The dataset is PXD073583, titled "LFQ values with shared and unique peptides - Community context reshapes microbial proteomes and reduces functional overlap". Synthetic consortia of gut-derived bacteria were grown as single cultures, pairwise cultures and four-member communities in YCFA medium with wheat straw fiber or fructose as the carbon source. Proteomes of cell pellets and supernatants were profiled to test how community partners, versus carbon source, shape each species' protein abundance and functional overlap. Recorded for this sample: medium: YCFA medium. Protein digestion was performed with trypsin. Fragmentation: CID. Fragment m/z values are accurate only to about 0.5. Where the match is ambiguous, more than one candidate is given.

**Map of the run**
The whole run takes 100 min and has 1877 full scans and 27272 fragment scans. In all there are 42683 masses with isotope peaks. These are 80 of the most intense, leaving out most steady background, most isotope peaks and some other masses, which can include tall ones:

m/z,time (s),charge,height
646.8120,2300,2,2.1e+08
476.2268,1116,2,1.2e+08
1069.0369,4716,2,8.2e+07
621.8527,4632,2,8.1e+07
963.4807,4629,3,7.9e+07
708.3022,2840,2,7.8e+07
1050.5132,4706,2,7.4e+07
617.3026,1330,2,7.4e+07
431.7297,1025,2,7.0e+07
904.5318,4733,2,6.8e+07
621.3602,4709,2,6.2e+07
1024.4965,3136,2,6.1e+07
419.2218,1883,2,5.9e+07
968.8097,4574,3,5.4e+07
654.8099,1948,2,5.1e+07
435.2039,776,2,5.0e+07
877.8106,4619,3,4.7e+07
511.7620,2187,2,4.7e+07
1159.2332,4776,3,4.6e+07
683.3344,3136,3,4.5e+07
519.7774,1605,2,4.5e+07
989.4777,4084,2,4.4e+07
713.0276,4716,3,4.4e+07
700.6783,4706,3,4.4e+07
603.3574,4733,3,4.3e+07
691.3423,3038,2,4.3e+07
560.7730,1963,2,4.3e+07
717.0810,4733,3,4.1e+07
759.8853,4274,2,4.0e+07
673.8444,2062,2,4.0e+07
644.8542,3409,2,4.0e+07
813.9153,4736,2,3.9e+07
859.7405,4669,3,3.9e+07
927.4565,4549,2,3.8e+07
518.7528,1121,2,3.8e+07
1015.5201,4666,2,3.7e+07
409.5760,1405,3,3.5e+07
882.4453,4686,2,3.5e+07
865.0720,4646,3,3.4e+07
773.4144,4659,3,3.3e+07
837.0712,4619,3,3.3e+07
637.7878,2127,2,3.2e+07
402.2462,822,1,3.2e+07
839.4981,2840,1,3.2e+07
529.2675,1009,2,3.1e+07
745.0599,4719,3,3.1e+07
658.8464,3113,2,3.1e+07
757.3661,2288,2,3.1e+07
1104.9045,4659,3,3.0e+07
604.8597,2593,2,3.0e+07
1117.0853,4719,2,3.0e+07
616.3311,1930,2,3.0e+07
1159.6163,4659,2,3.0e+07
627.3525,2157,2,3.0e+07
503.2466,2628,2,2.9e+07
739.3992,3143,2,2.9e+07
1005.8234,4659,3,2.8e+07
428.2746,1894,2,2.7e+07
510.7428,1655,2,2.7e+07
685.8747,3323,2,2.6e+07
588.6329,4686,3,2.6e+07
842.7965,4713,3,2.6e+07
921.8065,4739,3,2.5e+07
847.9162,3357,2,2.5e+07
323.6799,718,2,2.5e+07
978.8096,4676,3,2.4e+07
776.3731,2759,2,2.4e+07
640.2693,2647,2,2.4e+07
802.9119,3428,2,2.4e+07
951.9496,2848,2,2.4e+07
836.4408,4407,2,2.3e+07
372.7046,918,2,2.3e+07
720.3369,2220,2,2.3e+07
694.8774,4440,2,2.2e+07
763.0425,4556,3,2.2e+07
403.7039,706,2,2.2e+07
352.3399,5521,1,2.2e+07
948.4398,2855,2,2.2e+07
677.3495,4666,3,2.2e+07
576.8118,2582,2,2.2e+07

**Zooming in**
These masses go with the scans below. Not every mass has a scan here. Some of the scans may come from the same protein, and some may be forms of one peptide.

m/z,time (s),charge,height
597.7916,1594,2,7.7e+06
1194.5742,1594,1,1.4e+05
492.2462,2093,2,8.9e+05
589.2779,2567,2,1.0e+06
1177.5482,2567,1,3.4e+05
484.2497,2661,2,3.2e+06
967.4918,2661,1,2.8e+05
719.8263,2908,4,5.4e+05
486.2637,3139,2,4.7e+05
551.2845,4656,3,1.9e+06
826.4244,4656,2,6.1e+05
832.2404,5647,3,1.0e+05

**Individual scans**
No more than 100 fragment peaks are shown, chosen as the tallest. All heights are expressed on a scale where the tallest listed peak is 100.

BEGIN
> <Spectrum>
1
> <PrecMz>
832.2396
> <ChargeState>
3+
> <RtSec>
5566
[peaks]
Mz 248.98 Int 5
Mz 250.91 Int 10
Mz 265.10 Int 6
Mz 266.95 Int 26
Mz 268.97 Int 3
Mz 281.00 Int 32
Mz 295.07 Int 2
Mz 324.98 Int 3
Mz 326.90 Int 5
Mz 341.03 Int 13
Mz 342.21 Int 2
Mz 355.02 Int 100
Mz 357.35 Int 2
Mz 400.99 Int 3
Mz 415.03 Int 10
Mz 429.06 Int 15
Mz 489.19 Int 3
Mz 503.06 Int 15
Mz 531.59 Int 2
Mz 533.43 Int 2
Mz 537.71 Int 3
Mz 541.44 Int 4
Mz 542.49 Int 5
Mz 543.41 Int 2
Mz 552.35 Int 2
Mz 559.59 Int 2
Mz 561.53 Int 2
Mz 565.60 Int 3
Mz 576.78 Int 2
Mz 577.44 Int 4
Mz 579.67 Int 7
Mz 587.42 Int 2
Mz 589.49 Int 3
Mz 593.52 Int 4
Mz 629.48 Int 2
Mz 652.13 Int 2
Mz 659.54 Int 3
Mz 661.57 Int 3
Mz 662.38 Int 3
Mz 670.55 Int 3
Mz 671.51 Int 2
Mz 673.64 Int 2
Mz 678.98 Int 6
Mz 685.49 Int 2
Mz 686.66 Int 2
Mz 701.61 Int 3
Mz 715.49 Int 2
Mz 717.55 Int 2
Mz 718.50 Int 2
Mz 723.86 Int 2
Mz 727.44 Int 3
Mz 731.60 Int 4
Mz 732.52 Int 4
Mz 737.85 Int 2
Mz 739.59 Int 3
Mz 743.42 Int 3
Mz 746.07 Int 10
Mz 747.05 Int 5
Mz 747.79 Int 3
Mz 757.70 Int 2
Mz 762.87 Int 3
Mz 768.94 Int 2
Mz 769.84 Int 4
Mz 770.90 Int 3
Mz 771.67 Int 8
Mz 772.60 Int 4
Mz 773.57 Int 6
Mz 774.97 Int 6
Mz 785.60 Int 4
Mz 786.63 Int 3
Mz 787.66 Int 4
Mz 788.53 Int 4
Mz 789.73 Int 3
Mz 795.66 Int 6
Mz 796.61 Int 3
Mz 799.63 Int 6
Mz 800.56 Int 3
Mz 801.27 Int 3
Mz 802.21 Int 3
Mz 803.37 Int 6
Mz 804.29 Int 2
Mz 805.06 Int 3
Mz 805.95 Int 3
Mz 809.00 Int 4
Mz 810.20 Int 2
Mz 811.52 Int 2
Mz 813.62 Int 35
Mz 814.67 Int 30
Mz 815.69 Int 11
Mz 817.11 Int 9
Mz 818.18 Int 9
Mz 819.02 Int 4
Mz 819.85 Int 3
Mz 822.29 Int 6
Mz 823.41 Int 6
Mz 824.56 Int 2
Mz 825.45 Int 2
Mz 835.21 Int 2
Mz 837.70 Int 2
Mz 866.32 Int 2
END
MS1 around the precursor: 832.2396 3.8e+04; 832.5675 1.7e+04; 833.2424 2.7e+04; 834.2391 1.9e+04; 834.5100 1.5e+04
Candidate sequences: unidentified

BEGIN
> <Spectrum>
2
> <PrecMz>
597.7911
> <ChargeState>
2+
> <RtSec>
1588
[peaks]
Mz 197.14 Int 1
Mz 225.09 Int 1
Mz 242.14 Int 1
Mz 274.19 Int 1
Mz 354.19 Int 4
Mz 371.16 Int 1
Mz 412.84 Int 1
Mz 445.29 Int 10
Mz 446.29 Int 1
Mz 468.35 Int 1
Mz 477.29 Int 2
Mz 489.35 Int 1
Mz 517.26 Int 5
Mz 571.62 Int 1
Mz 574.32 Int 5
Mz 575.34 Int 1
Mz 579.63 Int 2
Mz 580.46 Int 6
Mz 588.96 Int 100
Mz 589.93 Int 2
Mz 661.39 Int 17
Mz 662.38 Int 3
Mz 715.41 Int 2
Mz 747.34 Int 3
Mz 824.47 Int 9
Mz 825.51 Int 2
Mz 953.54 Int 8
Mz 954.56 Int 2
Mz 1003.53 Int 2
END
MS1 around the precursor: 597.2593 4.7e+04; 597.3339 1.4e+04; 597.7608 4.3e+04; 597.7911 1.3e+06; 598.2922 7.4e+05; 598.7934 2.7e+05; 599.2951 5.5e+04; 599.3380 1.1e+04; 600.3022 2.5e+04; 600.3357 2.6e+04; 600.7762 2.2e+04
Candidate sequences:
#1 QIEYSEGNVR: 99%
Source protein: Glycine--tRNA ligase (glyQS, A0A1M5ZIQ0, Butyrivibrio fibrisolvens)
Interpreted peaks: 274.19 is y2+ | 354.19 is b3-NH3+ | 445.29 is y4+ | 446.29 is y4+ iso1 | 477.29 is y8++ | 517.26 is b4-NH3+ | 574.32 is y5+ | 575.34 is y5+ iso1 | 588.96 is precursor-H2O++ | 661.39 is y6+ | 662.38 is y6+ iso1 | 824.47 is y7+ | 825.51 is y7+ iso1 | 953.54 is y8+ | 954.56 is y8+ iso1 | 1003.53 is b9-NH3+

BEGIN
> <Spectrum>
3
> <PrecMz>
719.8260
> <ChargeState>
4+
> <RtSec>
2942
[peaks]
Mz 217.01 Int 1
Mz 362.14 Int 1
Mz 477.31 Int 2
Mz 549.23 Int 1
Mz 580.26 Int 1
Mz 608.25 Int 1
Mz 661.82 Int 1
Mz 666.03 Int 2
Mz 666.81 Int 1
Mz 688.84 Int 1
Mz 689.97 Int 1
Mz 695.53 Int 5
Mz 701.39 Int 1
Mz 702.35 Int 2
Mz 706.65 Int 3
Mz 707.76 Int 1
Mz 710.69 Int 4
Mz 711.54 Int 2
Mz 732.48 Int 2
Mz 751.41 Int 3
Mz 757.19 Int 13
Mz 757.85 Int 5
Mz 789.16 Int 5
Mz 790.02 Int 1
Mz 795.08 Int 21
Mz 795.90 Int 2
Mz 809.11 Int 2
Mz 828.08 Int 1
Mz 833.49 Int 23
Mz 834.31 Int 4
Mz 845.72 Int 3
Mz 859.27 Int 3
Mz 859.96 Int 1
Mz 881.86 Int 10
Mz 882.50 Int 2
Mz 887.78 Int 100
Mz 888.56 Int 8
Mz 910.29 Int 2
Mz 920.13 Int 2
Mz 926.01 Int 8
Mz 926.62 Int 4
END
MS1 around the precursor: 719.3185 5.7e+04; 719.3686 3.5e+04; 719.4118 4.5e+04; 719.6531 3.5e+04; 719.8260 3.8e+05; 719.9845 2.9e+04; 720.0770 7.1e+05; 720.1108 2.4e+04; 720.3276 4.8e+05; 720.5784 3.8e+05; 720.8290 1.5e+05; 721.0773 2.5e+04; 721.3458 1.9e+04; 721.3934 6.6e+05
Candidate sequences:
#1 TDYDLGQHQTTSNQDLTYFDEEKK: 90%
Source protein: Glycine--tRNA ligase (glyQS, A0A1M5ZIQ0, Butyrivibrio fibrisolvens)
Interpreted peaks: 695.53 is y17+++ | 757.19 is y19+++ or y12-NH3++ | 809.11 is y13++ | 833.49 is y21+++ | 859.27 is y14++ | 881.86 is y22-NH3+++ or y22-H2O+++ | 887.78 is y22+++ | 910.29 is y15++ | 926.01 is y23+++

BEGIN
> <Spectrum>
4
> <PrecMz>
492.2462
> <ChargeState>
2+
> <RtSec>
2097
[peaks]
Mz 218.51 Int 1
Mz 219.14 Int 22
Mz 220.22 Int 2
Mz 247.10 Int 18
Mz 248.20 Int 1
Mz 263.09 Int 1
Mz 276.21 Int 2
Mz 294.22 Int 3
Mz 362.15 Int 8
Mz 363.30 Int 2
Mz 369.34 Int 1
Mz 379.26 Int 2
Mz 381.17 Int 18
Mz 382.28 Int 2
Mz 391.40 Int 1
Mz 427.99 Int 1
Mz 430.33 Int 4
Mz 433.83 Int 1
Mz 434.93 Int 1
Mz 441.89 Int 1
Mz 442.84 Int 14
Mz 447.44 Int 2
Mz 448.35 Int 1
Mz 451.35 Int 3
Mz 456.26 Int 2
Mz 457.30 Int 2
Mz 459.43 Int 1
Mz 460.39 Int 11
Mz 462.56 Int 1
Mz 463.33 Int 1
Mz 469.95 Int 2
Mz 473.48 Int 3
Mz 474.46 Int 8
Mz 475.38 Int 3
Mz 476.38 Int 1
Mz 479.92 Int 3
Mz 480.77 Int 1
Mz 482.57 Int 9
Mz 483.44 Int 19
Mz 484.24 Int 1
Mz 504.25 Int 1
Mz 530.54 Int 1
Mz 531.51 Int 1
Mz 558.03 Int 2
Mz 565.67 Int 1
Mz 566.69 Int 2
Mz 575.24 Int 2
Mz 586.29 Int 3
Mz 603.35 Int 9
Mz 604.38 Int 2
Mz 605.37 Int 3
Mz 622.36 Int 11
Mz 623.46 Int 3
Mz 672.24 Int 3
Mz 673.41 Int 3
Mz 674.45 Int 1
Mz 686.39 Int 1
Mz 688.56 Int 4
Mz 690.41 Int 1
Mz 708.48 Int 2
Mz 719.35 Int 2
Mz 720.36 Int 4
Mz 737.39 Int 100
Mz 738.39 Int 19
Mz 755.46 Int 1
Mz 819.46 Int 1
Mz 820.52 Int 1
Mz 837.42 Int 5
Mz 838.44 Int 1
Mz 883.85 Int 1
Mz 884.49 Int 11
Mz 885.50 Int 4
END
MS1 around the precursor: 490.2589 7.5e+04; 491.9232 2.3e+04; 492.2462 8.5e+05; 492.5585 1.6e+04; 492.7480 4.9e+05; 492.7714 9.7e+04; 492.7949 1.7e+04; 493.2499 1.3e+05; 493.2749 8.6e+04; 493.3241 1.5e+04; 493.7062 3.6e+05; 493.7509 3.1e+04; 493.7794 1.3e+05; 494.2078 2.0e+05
Candidate sequences:
#1 VFDQLSM[Oxidation]K: 90%
Source protein: Glycine--tRNA ligase (glyQS, A0A1M5ZIQ0, Butyrivibrio fibrisolvens)
Interpreted peaks: 219.14 is a2+ | 247.10 is b2+ | 294.22 is y2+ | 362.15 is b3+ | 381.17 is y3+ | 382.28 is y3+ iso1 | 442.84 is y7++ | 483.44 is precursor-H2O++ | 586.29 is b5-NH3+ | 603.35 is b5+ | 605.37 is y5-NH3+ | 622.36 is y5+ | 623.46 is y5+ iso1 | 673.41 is b6-NH3+ | 674.45 is b6-NH3+ iso1 | 720.36 is y6-NH3+ | 737.39 is y6+ | 738.39 is y6+ iso1 | 837.42 is b7+ | 838.44 is b7+ iso1 | 884.49 is y7+ | 885.50 is y7+ iso1

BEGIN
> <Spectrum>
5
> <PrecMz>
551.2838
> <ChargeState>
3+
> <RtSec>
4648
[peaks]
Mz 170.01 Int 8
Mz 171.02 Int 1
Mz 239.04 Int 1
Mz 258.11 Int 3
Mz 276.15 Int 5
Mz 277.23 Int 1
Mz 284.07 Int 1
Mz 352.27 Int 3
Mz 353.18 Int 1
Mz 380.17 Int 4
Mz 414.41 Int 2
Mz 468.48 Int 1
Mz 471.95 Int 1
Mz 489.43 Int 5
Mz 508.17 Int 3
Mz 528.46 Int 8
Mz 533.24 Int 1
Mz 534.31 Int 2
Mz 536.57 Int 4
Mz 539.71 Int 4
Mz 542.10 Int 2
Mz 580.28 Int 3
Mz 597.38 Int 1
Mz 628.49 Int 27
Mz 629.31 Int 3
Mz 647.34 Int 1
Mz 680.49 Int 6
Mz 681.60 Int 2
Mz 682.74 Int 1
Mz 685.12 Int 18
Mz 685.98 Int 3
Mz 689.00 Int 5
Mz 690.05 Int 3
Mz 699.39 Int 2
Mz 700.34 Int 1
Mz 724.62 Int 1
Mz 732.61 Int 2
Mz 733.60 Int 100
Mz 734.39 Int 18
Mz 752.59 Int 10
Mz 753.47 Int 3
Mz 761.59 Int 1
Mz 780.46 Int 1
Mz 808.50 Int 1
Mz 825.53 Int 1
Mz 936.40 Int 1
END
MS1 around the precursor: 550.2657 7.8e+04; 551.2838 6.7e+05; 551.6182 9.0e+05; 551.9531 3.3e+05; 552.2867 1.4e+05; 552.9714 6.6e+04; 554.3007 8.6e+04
Candidate sequences:
#1 WPIAELDKFFEEK: 99%
Source protein: Glycine--tRNA ligase (glyQS, A0A1M5ZIQ0, Butyrivibrio fibrisolvens)
Interpreted peaks: 258.11 is y2-H2O+ | 276.15 is y2+ | 414.41 is y6++ | 489.43 is y12+++ | 528.46 is y8++ | 628.49 is y10++ | 685.12 is y11++ | 689.00 is b11++ | 699.39 is y5+ | 700.34 is y5+ iso1 | 733.60 is y12++

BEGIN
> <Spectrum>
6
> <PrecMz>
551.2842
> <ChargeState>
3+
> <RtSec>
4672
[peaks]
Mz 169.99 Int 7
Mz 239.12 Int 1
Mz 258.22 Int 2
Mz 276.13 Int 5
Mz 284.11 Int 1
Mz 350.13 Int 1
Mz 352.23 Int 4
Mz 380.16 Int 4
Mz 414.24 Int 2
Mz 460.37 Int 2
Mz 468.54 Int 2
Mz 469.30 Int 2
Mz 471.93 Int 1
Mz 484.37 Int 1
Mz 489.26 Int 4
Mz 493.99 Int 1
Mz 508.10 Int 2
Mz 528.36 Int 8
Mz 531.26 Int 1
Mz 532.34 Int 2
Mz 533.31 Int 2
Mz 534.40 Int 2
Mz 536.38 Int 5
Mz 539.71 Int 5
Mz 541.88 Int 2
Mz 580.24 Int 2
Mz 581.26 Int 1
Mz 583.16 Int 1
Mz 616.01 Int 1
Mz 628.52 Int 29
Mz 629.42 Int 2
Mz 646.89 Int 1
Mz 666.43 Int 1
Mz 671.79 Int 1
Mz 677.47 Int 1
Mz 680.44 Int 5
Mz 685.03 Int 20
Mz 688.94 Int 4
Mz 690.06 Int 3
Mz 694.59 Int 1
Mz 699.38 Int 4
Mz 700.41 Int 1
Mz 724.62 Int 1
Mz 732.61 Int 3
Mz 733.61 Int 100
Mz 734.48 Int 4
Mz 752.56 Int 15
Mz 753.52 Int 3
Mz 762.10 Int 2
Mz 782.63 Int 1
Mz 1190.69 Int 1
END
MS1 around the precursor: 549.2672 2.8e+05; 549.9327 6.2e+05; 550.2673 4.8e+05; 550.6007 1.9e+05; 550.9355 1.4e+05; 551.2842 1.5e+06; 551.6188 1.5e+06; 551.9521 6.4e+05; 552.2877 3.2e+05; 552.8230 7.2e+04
Same precursor as scan 5 and at about the same time. Recurring here: scan 5's b11++, y2+, y5+, y8++, y10++, y11++ and y12++.
Candidate sequences:
#1 WPIAELDKFFEEK: 99%
Source protein: Glycine--tRNA ligase (glyQS, A0A1M5ZIQ0, Butyrivibrio fibrisolvens)
Interpreted peaks: 276.13 is y2+ | 528.36 is y8++ | 541.88 is b9-H2O++ | 628.52 is y10++ | 685.03 is y11++ | 688.94 is b11++ | 699.38 is y5+ | 700.41 is y5+ iso1 | 733.61 is y12++

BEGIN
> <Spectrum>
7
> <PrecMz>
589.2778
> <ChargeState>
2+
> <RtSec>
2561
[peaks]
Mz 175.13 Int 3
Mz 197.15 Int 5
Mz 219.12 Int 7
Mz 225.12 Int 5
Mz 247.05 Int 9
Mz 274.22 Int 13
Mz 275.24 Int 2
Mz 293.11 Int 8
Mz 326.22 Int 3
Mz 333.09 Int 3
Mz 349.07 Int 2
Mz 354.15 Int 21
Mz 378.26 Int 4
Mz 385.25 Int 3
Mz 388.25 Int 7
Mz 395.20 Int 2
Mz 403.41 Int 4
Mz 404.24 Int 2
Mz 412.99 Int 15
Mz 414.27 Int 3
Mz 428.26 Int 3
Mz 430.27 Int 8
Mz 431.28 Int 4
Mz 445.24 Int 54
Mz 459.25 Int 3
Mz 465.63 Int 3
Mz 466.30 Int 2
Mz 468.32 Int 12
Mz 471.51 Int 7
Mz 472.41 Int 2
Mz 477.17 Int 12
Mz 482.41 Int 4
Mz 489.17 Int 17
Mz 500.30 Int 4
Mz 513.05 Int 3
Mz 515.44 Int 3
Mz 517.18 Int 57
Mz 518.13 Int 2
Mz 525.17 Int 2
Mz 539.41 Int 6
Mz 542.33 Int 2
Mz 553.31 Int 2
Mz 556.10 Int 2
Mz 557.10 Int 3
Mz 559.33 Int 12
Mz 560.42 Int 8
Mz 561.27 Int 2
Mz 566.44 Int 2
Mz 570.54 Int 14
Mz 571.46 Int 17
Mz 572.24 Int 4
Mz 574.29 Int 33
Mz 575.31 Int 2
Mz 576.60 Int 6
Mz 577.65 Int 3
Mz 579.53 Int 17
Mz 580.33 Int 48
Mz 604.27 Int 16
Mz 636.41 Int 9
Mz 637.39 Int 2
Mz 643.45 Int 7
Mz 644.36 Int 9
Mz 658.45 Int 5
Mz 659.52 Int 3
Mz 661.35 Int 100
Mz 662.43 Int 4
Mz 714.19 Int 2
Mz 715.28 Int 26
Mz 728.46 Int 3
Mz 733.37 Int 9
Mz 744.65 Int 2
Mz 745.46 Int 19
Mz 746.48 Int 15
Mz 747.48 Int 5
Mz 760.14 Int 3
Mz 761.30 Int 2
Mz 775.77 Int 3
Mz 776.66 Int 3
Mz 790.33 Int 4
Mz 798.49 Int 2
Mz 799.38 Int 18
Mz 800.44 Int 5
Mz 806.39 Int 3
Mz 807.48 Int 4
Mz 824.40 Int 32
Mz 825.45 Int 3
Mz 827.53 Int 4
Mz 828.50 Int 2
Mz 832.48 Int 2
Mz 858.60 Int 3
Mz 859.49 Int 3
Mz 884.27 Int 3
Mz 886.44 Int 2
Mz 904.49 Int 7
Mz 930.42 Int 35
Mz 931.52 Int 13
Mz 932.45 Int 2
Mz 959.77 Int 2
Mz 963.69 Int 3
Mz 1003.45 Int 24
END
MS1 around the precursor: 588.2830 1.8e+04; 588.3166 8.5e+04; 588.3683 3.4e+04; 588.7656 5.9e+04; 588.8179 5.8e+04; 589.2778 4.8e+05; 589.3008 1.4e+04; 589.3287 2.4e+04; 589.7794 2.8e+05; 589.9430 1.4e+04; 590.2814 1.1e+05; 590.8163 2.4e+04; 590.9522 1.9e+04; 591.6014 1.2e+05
Compared with scan 2, this peptide measures about 17.03 Da lighter. Recurring here: that scan's y2+, y4+, y5+, y6+, y7+ and y8++.
Candidate sequences:
#1 [Gln->pyro-Glu]-QIEYSEGNVR: 99%
Source protein: Glycine--tRNA ligase (glyQS, A0A1M5ZIQ0, Butyrivibrio fibrisolvens)
Interpreted peaks: 175.13 is y1+ | 197.15 is a2+ | 225.12 is b2+ | 274.22 is y2+ | 326.22 is a3+ | 354.15 is b3+ | 388.25 is y3+ | 412.99 is y7++ | 428.26 is y4-NH3+ | 445.24 is y4+ | 468.32 is y8-H2O++ | 477.17 is y8++ | 489.17 is a4+ | 500.30 is b4-NH3+ | 517.18 is b4+ | 518.13 is b4+ iso1 | 574.29 is y5+ | 575.31 is y5+ iso1 | 580.33 is precursor-H2O++ | 604.27 is b5+ | 644.36 is y6-NH3+ | 661.35 is y6+ | 662.43 is y6+ iso1 | 715.28 is b6-H2O+ | 733.37 is b6+ | 790.33 is b7+ | 806.39 is y7-H2O+ | 824.40 is y7+ | 825.45 is y7+ iso1 | 886.44 is b8-H2O+ | 904.49 is b8+ | 1003.45 is b9+

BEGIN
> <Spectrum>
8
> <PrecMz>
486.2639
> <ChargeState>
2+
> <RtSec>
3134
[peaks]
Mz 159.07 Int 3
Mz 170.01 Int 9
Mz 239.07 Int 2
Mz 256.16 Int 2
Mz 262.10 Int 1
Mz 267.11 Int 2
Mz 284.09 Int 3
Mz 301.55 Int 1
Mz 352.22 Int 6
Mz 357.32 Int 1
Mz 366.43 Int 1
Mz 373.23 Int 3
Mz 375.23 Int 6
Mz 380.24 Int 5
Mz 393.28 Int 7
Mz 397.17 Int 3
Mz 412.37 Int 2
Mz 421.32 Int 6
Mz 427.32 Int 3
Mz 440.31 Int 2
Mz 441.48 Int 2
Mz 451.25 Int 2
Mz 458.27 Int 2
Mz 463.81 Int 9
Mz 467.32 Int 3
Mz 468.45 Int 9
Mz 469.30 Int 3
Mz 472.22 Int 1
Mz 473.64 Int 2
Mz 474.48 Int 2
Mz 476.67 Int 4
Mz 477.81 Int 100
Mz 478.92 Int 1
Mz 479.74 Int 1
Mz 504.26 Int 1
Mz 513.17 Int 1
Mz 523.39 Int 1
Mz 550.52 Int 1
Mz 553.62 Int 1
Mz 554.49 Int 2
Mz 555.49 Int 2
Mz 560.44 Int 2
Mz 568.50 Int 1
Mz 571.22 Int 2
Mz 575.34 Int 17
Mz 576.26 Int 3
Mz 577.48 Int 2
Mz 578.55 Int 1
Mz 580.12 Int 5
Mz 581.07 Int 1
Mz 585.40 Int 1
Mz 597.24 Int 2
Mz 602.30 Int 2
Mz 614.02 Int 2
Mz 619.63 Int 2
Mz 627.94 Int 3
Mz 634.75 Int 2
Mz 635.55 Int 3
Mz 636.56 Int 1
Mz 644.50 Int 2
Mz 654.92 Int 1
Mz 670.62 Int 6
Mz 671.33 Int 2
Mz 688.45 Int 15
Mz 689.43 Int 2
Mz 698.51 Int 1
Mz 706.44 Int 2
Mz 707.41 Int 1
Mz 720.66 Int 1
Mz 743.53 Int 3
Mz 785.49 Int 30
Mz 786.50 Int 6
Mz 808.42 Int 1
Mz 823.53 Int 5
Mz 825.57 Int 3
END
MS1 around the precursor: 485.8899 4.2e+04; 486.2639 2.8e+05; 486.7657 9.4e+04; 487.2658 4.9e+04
Candidate sequences:
#1 WPIAELDK: 99%
Source protein: Glycine--tRNA ligase (glyQS, A0A1M5ZIQ0, Butyrivibrio fibrisolvens)
Interpreted peaks: 284.09 is b2+ | 375.23 is y3+ | 393.28 is y7++ | 397.17 is b3+ | 468.45 is b4+ | 469.30 is b4+ iso1 | 575.34 is y5+ | 576.26 is y5+ iso1 | 597.24 is b5+ | 688.45 is y6+ | 689.43 is y6+ iso1 | 785.49 is y7+ | 786.50 is y7+ iso1 | 825.57 is b7+

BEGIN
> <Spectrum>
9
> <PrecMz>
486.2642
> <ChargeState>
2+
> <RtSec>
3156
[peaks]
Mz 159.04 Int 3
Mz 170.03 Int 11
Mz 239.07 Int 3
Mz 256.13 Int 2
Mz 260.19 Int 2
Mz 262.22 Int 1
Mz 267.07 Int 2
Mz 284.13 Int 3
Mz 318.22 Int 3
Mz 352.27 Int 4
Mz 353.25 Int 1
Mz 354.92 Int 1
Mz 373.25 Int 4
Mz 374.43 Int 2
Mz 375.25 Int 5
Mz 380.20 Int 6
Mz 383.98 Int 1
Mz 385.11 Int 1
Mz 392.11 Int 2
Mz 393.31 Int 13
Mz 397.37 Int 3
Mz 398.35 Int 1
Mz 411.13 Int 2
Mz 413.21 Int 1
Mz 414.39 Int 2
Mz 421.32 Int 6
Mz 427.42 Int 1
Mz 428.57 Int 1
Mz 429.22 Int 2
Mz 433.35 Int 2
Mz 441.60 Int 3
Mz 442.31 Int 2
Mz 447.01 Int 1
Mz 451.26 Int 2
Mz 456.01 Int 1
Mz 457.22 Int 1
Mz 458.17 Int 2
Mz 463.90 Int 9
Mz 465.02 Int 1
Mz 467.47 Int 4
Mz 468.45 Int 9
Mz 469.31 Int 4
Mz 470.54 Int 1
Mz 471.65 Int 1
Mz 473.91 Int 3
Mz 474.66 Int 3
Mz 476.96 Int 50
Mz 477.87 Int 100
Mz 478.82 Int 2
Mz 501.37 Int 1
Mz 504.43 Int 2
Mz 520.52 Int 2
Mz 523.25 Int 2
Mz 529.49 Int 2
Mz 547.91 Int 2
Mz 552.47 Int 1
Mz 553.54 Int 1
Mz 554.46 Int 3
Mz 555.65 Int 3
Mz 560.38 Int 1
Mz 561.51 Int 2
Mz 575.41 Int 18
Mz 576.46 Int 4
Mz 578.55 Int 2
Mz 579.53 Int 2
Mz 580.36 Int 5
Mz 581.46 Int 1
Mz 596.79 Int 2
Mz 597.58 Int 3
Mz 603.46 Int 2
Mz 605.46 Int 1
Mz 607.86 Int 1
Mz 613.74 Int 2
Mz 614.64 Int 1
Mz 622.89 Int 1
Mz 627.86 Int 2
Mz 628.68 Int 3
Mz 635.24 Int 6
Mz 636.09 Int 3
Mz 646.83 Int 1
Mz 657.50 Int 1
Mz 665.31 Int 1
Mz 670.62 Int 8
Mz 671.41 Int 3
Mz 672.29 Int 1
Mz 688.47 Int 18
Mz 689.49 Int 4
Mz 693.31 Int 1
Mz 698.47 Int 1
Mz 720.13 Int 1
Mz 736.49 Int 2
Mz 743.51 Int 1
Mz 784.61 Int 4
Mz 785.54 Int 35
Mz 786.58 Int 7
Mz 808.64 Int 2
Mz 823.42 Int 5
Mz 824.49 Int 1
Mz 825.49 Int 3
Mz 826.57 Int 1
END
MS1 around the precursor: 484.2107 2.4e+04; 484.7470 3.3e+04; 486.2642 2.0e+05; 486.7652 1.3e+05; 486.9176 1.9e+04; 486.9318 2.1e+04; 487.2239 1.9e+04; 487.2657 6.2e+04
The same precursor as scan 8 and at about the same time. The peaks in common include that scan's b3+, b4+, b7+, y3+, y5+, y6+, y7+ and y7++.
Candidate sequences:
#1 WPIAELDK: 99%
Source protein: Glycine--tRNA ligase (glyQS, A0A1M5ZIQ0, Butyrivibrio fibrisolvens)
Interpreted peaks: 284.13 is b2+ | 375.25 is y3+ | 393.31 is y7++ | 397.37 is b3+ | 468.45 is b4+ | 469.31 is b4+ iso1 | 476.96 is precursor-H2O++ | 575.41 is y5+ | 576.46 is y5+ iso1 | 688.47 is y6+ | 689.49 is y6+ iso1 | 785.54 is y7+ | 786.58 is y7+ iso1 | 825.49 is b7+ | 826.57 is b7+ iso1

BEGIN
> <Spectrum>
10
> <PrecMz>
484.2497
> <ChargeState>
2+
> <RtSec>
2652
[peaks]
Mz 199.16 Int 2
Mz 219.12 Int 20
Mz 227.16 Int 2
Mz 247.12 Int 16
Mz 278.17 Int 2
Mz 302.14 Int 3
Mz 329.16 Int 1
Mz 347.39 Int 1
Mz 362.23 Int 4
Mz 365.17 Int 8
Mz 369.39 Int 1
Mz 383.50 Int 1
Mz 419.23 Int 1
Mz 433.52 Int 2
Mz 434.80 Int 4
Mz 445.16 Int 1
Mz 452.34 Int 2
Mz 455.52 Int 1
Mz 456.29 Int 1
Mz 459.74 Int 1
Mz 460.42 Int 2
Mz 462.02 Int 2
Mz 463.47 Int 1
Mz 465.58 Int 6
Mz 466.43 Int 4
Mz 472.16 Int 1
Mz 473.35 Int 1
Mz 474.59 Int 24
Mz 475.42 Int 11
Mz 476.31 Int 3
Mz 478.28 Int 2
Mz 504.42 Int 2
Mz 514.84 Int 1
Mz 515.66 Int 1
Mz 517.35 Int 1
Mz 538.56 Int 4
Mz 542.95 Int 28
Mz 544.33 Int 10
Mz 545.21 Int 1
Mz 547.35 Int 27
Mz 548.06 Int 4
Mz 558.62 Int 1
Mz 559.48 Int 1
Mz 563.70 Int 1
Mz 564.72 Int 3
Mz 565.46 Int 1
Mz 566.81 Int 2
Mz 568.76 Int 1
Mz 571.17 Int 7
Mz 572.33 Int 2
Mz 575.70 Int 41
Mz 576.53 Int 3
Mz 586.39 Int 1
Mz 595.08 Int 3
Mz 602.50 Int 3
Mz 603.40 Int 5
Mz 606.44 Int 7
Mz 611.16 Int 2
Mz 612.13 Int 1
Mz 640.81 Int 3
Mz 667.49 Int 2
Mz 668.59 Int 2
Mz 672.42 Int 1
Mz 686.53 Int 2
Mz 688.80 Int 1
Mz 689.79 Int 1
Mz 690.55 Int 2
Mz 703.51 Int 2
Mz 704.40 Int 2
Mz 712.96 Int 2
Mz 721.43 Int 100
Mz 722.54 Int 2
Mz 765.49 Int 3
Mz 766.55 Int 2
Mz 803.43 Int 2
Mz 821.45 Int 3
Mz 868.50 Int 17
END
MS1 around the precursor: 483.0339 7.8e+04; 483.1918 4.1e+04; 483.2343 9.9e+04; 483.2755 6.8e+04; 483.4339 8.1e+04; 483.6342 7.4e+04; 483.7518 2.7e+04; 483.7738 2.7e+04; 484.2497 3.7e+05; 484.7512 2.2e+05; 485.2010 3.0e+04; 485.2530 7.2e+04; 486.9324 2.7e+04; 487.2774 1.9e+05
Relative to scan 4, the neutral mass is about 15.99 Da lighter. Shared peaks include that scan's b2+, b3+ and b5+. Moved by the same mass: scan 4's b7+ to 821.45, y3+ to 365.17, y5+ to 606.44, y6+ to 721.43, y7+ to 868.50.
Candidate sequences:
#1 VFDQLSMK: 98%
Source protein: Glycine--tRNA ligase (glyQS, A0A1M5ZIQ0, Butyrivibrio fibrisolvens)
Interpreted peaks: 219.12 is a2+ | 247.12 is b2+ | 362.23 is b3+ | 365.17 is y3+ | 434.80 is y7++ | 460.42 is y4-H2O+ | 603.40 is b5+ | 606.44 is y5+ | 721.43 is y6+ | 722.54 is y6+ iso1 | 821.45 is b7+ | 868.50 is y7+

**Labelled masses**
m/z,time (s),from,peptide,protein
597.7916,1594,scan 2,QIEYSEGNVR,glyQS
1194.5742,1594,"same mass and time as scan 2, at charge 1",QIEYSEGNVR,glyQS
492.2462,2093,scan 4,VFDQLSM[Oxidation]K,glyQS
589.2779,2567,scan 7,[Gln->pyro-Glu]-QIEYSEGNVR,glyQS
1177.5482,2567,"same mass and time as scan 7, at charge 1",[Gln->pyro-Glu]-QIEYSEGNVR,glyQS
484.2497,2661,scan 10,VFDQLSMK,glyQS
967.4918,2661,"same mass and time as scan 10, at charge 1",VFDQLSMK,glyQS
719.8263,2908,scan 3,TDYDLGQHQTTSNQDLTYFDEEKK,glyQS
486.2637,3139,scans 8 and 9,WPIAELDK,glyQS
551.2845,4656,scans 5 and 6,WPIAELDKFFEEK,glyQS
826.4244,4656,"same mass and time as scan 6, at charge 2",WPIAELDKFFEEK,glyQS
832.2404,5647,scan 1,unknown,-

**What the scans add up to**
- Scans 2, 3, 4, 5, 6, 7, 8, 9 and 10: 5 peptides of Glycine--tRNA ligase (glyQS, A0A1M5ZIQ0, Butyrivibrio fibrisolvens). These scans cover residues 301-324, 391-398 and 447-469 of its 472 residues.